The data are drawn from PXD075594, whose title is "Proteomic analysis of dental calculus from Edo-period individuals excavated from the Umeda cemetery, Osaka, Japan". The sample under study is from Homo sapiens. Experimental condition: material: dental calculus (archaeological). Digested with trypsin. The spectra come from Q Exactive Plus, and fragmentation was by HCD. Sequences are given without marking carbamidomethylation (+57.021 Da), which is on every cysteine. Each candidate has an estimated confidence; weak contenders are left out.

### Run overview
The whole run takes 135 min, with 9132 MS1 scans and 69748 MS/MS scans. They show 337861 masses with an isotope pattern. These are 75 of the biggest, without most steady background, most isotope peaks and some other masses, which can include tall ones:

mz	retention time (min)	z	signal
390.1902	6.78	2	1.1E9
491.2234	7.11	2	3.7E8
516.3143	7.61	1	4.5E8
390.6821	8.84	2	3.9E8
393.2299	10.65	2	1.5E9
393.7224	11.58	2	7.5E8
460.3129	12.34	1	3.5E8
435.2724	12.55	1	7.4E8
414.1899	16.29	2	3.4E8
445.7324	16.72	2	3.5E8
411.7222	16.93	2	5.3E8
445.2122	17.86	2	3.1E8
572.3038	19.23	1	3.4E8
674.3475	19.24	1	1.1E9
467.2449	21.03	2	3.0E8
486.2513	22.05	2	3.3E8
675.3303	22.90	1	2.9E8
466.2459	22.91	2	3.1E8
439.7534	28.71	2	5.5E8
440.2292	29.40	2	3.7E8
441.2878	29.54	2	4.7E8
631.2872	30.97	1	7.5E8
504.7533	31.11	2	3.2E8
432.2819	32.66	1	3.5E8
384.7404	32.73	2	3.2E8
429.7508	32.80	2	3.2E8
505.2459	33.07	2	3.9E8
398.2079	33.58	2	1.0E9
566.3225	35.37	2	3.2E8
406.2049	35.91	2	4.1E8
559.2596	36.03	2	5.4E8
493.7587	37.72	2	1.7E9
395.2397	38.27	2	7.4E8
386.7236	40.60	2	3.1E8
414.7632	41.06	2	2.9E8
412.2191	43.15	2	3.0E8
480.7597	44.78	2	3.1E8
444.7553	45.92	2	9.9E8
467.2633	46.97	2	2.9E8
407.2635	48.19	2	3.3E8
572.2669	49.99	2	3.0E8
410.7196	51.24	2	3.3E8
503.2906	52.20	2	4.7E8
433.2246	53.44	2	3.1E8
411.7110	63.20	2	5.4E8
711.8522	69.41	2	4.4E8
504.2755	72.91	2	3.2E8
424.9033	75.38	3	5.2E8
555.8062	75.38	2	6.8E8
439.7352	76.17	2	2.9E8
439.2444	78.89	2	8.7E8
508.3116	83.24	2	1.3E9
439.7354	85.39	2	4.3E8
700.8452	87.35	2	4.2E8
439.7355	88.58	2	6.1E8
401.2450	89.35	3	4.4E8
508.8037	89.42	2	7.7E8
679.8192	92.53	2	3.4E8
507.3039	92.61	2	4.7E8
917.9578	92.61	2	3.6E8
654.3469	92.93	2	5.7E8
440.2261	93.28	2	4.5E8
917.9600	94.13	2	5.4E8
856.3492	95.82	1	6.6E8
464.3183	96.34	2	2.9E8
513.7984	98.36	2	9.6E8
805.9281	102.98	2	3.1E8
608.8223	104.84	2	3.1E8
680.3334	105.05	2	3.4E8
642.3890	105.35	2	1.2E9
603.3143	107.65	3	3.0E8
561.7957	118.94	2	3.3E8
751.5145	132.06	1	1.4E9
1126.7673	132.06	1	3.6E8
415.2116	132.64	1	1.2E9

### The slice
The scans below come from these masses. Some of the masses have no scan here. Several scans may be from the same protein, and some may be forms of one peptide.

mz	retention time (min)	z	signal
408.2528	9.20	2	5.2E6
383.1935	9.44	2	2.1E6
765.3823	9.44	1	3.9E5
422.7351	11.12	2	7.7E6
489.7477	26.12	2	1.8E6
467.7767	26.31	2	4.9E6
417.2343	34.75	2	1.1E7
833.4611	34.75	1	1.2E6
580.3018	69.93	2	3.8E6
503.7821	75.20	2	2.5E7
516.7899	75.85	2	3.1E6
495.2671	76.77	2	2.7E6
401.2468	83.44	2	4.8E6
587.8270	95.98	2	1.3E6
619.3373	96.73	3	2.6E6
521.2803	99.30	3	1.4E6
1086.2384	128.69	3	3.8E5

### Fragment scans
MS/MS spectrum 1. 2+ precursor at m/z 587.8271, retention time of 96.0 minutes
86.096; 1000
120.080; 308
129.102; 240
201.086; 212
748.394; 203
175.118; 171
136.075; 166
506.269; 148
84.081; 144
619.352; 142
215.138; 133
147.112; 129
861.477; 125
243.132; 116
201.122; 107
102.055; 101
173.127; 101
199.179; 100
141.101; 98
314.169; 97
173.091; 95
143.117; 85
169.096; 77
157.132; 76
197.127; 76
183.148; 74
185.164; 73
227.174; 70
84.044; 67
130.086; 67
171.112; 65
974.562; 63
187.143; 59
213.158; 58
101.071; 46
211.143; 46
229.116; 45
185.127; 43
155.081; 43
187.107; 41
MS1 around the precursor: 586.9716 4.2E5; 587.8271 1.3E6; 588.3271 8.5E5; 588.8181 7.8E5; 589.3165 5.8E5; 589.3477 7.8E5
Fragment annotation: 175.118 y1, 506.269 y4, 619.352 y5, 748.394 y6, 861.477 y7, 974.562 y8, 201.086 b2, 314.169 b3, 173.091 a2, 183.148 int LP-CO, 199.179 int LL-CO, 211.143 int LP, 215.138 int Q(deam)L-CO, 227.174 int LL, 243.132 int Q(deam)L, 84.044 imm(E-H2O), 86.096 imm(L/I), 102.055 imm(E), 136.075 imm(Y)
Plausible peptides:
1. AQ(deam)LLELPYAR (98%)
Source protein: Serpin B9 (SERPINB9, P50453)

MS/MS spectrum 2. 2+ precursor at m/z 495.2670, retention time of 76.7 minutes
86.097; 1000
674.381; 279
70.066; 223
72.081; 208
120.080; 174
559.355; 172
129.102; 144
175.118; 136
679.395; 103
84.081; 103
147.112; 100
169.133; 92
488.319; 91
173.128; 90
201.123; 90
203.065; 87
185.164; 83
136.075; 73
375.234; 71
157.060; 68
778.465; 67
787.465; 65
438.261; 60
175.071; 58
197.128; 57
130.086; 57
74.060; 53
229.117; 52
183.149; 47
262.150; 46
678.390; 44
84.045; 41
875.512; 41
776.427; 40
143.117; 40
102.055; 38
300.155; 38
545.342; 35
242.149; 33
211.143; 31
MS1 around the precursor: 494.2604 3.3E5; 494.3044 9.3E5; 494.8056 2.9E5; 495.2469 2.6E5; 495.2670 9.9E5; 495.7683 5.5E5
Fragment annotation: 175.118 y1, 262.150 y2, 375.234 y3, 488.319 y4, 559.355 y5, 674.381 y6, 787.465 y7, 203.065 b2, 175.071 a2, 173.128 int LS-CO, 201.123 int LS, 229.117 int N(deam)I, 300.155 int IDA, 86.097 imm(L/I)
Plausible peptides:
1. SN(deam)IDALLSR (98%)
Source protein: RNA-binding protein Raly (RALY, Q9UKM9)

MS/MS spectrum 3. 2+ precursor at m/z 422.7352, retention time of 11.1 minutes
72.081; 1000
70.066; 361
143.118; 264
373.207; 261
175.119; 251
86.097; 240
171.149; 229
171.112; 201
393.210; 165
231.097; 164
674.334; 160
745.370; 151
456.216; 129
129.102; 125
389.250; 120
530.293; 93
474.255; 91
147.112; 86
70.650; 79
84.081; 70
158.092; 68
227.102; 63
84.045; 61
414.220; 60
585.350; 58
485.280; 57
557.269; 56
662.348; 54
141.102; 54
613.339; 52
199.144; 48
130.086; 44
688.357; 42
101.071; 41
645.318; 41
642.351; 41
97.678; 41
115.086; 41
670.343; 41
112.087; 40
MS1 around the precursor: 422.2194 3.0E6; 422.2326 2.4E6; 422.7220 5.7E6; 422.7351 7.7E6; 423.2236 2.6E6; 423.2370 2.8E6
Fragment annotation: 175.119 y1, 389.250 y3, 662.348 y6, 456.216 b4, 557.269 b5, 670.343 b6, 158.092 y1-NH3, 645.318 y6-NH3, 642.351 a6, 414.220 precursor-NH3++, 86.097 imm(L/I), 112.087 imm(R-NH3)
Plausible peptides:
1. (+26)-RGTDTLR (70%)
2. another sequence or form (30%)
Source protein: Cathepsin G (CTSG, P08311), if the peptide is right

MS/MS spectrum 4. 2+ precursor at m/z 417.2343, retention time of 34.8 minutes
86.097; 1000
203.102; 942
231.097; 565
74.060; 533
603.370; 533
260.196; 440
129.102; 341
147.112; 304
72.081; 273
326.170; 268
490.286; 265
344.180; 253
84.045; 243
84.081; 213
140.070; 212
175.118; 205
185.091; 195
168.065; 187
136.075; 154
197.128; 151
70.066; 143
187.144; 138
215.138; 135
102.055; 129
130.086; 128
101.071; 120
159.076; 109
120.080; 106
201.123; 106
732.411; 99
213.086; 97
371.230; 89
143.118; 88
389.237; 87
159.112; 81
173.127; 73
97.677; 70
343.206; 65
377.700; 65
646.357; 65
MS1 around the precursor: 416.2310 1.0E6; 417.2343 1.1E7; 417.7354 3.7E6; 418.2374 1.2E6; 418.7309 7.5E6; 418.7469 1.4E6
Fragment annotation: 147.112 y1, 260.196 y2, 389.237 y3, 490.286 y4, 603.370 y5, 732.411 y6, 231.097 b2, 344.180 b3, 129.102 y1-H2O, 130.086 y1-NH3, 371.230 y3-H2O, 213.086 b2-H2O, 326.170 b3-H2O, 74.060 a1, 203.102 a2, 187.144 int LT-CO, 197.128 int LT-H2O, 215.138 int LT, 84.045 imm(E-H2O), 84.081 imm(K-NH3), 86.097 imm(L/I), 102.055 imm(E)
Plausible peptides:
1. TELTQ(deam)IK (99%)
Source protein: RNA-binding protein Raly (RALY, Q9UKM9)

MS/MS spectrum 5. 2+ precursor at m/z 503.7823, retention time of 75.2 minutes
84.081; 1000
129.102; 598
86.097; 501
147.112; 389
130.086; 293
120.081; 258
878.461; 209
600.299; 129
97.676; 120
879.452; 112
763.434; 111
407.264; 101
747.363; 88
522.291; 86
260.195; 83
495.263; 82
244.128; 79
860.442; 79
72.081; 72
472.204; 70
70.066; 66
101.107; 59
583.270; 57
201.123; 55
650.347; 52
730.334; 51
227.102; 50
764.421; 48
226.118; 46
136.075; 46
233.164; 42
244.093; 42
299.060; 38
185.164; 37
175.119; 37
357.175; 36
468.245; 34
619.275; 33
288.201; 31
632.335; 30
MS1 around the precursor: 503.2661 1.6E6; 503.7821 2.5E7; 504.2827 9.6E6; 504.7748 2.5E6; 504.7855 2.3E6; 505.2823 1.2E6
Fragment annotation: 147.112 y1, 260.195 y2, 407.264 y3, 522.291 y4, 650.347 y5, 763.434 y6, 244.128 b2, 600.299 b5, 747.363 b6, 860.442 b7, 129.102 y1-H2O, 130.086 y1-NH3, 632.335 y5-H2O, 226.118 b2-H2O, 227.102 b2-NH3, 468.245 b4-NH3, 583.270 b5-NH3, 730.334 b6-NH3, 495.263 precursor-NH3++, 244.093 int QD, 357.175 int IQD, 84.081 imm(K-NH3), 86.097 imm(L/I), 101.107 imm(K), 120.081 imm(F)
Plausible peptides:
1. DKIQDFLK (90%)
2. KDIQDFLK (10%)
Two adjacent residues could be the other way round.
Source protein: DNA primase large subunit (PRIM2, P49643)

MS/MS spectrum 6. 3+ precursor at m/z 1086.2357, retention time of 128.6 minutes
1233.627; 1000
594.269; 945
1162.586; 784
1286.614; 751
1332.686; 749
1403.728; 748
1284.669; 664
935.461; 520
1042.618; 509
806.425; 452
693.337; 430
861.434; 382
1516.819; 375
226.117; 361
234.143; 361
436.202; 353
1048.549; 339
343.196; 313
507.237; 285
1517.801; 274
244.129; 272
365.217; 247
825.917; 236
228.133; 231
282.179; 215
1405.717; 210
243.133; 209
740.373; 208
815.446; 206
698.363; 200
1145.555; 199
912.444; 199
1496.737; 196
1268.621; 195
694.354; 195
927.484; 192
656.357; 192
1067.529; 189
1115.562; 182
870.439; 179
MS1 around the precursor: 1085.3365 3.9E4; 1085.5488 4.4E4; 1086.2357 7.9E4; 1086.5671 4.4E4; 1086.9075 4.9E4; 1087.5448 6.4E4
Fragment annotation: 1048.549 y9, 1162.586 y10, 1516.819 y13, 243.133 b2, 870.439 b15++, 1145.555 y10-NH3, 740.373 b12-NH3++, 861.434 b15-H2O++
Plausible peptides:
1. ELIRQQNWDSLIAGDQLINQ(deam)KNAGQVFR at M+1 (55%)
2. another sequence or form (45%)
Source protein: Synaptojanin-1 (SYNJ1, O43426), if the peptide is right

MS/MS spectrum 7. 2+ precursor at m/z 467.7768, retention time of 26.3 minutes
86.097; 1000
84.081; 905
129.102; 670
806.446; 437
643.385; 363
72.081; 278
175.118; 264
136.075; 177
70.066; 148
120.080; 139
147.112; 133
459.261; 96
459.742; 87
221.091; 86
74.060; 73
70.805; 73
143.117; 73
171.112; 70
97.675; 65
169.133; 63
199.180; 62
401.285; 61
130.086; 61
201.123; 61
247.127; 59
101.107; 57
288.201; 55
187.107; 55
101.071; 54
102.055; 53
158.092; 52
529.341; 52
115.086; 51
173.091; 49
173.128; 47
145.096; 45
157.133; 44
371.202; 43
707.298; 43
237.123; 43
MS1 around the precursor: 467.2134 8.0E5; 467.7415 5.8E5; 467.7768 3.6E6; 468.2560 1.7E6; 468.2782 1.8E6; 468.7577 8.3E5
Fragment annotation: 175.118 y1, 288.201 y2, 401.285 y3, 529.341 y4, 643.385 y5, 806.446 y6, 158.092 y1-NH3, 101.107 a1, 459.261 precursor-NH3++, 84.081 imm(K-NH3), 86.097 imm(L/I), 101.071 imm(Q), 136.075 imm(Y)
Plausible peptides:
1. KYNQLLR (99%)

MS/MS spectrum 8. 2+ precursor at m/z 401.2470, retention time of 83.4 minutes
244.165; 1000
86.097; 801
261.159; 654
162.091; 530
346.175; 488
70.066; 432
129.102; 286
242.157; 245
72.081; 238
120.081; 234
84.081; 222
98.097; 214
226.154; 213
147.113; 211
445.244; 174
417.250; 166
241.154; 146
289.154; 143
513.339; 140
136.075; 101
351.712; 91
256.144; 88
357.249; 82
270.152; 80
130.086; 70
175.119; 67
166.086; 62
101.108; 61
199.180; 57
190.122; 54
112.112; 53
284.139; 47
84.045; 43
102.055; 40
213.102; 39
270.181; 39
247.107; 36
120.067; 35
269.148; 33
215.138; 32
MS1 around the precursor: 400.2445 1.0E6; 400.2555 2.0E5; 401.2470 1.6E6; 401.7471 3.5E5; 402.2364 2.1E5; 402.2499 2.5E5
Fragment annotation: 147.113 y1, 244.165 y2, 357.249 y3, 513.339 y5, 289.154 b2, 346.175 b3, 445.244 b4, 129.102 y1-H2O, 130.086 y1-NH3, 226.154 y2-H2O, 98.097 a1, 261.159 a2, 417.250 a4, 270.181 int GVI, 70.066 imm(P), 72.081 imm(V), 84.081 imm(K-NH3), 86.097 imm(L/I), 101.108 imm(K), 136.075 imm(Y)
Plausible peptides:
1. (+26)-VYGVIPK (90%)
Source protein: Ribonuclease T2 (RNASET2, O00584)

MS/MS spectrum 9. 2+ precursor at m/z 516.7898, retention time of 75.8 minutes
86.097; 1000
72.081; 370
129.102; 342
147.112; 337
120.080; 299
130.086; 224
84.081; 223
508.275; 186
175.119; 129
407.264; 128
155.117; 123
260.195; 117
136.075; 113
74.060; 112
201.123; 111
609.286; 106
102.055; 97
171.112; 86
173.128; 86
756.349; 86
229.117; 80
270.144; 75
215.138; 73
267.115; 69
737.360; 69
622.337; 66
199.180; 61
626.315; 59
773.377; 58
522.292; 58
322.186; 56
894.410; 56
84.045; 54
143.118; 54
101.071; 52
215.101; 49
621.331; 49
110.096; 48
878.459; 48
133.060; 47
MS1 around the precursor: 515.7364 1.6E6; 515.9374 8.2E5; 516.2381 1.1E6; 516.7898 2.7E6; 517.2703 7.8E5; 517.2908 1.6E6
Relative to scan 5, the neutral mass is about 26.01 Da heavier. The peaks in common include that scan's y1, y2, y3 and y4. Shifted by that mass: scan 5's b2 to 270.144, b5 to 626.315, b6 to 773.377.
Fragment annotation: 147.112 y1, 260.195 y2, 407.264 y3, 522.292 y4, 270.144 b2, 626.315 b5, 773.377 b6, 129.102 y1-H2O, 130.086 y1-NH3, 609.286 b5-NH3, 756.349 b6-NH3, 508.275 precursor-NH3++, 84.045 imm(Q-NH3), 84.081 imm(K-NH3), 86.097 imm(L/I), 101.071 imm(Q), 120.080 imm(F)
Plausible peptides:
1. (+26)-DKIQDFLK (85%)
2. another sequence or form (15%)
Source protein: DNA primase large subunit (PRIM2, P49643)

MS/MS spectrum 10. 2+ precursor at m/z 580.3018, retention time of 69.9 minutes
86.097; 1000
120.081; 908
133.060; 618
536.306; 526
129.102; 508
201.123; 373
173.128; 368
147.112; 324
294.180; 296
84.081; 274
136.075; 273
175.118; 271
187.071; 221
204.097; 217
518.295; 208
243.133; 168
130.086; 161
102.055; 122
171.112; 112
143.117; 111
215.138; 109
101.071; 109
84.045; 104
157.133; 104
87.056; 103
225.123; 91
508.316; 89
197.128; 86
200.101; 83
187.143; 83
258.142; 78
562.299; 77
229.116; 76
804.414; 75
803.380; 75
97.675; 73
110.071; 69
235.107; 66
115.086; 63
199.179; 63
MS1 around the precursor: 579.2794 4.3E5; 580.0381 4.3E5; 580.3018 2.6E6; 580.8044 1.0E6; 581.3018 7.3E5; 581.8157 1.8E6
Fragment annotation: none made
Plausible peptides: unidentified

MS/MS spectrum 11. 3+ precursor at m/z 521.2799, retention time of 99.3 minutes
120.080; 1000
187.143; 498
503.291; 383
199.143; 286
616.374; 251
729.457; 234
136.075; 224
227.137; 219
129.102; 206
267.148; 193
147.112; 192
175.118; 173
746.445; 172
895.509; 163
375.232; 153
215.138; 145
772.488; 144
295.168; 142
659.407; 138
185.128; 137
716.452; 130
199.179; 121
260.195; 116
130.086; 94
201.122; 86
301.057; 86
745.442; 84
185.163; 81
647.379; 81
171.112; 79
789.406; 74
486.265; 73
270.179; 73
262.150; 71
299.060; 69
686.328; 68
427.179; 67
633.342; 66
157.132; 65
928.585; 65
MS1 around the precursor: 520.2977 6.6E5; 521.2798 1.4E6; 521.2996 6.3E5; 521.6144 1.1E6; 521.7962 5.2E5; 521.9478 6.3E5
Fragment annotation: 175.118 y1, 262.150 y2, 375.232 y3, 503.291 y4, 616.374 y5, 729.457 y6, 215.138 b2, 686.328 b6, 486.265 y4-NH3, 187.143 a2
Plausible peptides:
1. TIQN(deam)DIM(ox)LLQLSR (60%)
2. TIQ(deam)NDIM(ox)LLQLSR (35%)
Positional isomers that this scan does not fully resolve.
Source protein: Cathepsin G (CTSG, P08311)

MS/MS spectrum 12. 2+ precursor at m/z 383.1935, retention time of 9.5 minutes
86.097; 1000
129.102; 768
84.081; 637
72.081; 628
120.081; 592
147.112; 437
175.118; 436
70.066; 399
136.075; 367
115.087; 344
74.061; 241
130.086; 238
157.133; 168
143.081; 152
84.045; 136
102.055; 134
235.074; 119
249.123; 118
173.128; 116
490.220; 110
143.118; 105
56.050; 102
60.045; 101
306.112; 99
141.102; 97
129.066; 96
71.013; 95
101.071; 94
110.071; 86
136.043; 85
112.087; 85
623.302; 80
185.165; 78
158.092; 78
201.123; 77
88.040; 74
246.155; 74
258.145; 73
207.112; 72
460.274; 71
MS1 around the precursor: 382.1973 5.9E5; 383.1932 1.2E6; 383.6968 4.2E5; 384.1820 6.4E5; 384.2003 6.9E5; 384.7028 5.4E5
Fragment annotation: 147.112 y1, 460.274 y4, 623.302 y5, 143.081 b2, 306.112 b3, 129.102 y1-H2O, 130.086 y1-NH3, 258.145 y2-H2O, 115.087 a2, 84.045 imm(E-H2O), 84.081 imm(K-NH3), 86.097 imm(L/I), 102.055 imm(E)
Plausible peptides:
1. AAM(diox)ALEK (90%)
Source protein: Ferritin light chain (FTL, P02792)

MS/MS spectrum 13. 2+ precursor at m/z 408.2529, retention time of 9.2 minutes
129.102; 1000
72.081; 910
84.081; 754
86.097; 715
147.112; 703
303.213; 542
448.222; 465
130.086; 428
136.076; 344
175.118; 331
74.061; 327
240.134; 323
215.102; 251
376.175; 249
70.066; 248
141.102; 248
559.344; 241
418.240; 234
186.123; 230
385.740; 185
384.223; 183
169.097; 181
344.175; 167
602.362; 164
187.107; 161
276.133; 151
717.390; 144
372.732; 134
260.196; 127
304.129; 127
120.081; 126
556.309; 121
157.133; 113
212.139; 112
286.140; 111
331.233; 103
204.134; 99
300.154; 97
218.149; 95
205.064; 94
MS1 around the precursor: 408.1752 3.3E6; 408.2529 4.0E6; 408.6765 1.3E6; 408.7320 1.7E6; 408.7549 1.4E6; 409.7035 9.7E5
Fragment annotation: 147.112 y1, 260.196 y2, 559.344 y5, 556.309 b5, 129.102 y1-H2O, 130.086 y1-NH3, 240.134 b2-NH3, 300.154 int EGL, 84.081 imm(K-NH3), 86.097 imm(L/I)
Plausible peptides:
1. KQEGLLK (25%)
2. another sequence or form (75%)

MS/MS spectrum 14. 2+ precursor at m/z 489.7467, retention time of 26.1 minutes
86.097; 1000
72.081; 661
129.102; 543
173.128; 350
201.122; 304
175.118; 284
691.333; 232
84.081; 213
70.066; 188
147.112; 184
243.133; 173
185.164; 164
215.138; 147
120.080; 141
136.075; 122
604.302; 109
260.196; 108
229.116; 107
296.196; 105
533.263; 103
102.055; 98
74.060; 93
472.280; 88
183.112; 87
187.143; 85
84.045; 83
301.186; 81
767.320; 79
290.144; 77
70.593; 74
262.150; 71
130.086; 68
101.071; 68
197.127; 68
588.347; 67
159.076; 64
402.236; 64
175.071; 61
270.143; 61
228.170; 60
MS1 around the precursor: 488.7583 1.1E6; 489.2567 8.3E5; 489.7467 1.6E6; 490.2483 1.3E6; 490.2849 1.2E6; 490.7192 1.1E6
Fragment annotation: 175.118 y1, 290.144 y2, 604.302 y6, 691.333 y7, 175.071 b2, 270.143 b3-H2O, 72.081 imm(V), 86.097 imm(L/I)
Plausible peptides:
1. SSLSASVGDR (99%)
Source protein: Immunoglobulin kappa variable 1-33 (IGKV1-33, P01594) (or a close relative)

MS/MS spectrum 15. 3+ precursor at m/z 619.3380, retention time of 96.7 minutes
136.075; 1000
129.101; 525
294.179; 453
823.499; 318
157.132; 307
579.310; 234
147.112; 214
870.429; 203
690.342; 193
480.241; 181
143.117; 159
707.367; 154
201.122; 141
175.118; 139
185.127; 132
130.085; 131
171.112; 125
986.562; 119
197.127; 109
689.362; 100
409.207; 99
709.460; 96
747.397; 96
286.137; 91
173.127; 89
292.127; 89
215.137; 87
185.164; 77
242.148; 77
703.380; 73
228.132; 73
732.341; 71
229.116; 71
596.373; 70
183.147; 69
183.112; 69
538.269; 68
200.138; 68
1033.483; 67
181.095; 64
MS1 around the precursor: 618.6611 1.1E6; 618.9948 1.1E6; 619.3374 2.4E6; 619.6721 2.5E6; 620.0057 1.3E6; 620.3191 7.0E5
Fragment annotation: 147.112 y1, 294.179 y2, 409.207 y3, 480.241 y4, 579.310 y5, 707.367 y6, 870.429 y7, 1033.483 y8, 171.112 b2, 596.373 b6, 709.460 b7, 823.499 b8, 986.562 b9, 129.101 y1-H2O, 130.085 y1-NH3, 689.362 y6-H2O, 690.342 y6-NH3, 143.117 a2, 173.127 int SI-CO, 183.112 int SI-H2O, 200.138 int IN-CO, 201.122 int SI, 228.132 int IN, 286.137 int VAD, 292.127 int YQ, 136.075 imm(Y)
Plausible peptides:
1. LGIKPSINYYQVADFK (99%)
Source protein: Ribonuclease T2 (RNASET2, O00584)

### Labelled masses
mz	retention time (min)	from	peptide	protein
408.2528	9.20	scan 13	KQEGLLK (only a guess)	-
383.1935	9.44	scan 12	AAM(diox)ALEK	FTL
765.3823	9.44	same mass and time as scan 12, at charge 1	AAM(diox)ALEK	FTL
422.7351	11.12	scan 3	(+26)-RGTDTLR (uncertain)	CTSG, if the peptide is right
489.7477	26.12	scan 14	SSLSASVGDR	IGKV1-33 (or a close relative)
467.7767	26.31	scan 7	KYNQLLR	-
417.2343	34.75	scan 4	TELTQ(deam)IK	RALY
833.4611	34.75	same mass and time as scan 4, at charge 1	TELTQ(deam)IK	RALY
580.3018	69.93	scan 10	no label	-
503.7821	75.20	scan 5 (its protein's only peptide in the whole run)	DKIQDFLK	PRIM2 (rests on one peptide)
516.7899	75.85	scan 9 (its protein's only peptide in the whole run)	(+26)-DKIQDFLK	PRIM2 (rests on one peptide)
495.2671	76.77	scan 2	SN(deam)IDALLSR	RALY
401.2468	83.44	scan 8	(+26)-VYGVIPK	RNASET2
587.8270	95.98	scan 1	AQ(deam)LLELPYAR	SERPINB9
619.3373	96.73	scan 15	LGIKPSINYYQVADFK	RNASET2
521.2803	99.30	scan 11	TIQN(deam)DIM(ox)LLQLSR (site uncertain)	CTSG
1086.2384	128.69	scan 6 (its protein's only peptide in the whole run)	ELIRQQNWDSLIAGDQLINQ(deam)KNAGQVFR at M+1 (uncertain)	SYNJ1, if the peptide is right (rests on one peptide)

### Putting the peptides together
- Scans 2 and 4: 2 peptides of RNA-binding protein Raly (RALY, Q9UKM9). These scans cover residues 192-207 of its 306 residues.
- Scans 8 and 15: 2 peptides of Ribonuclease T2 (RNASET2, O00584). These scans cover residues 154-169 and 175-181 of its 256 residues.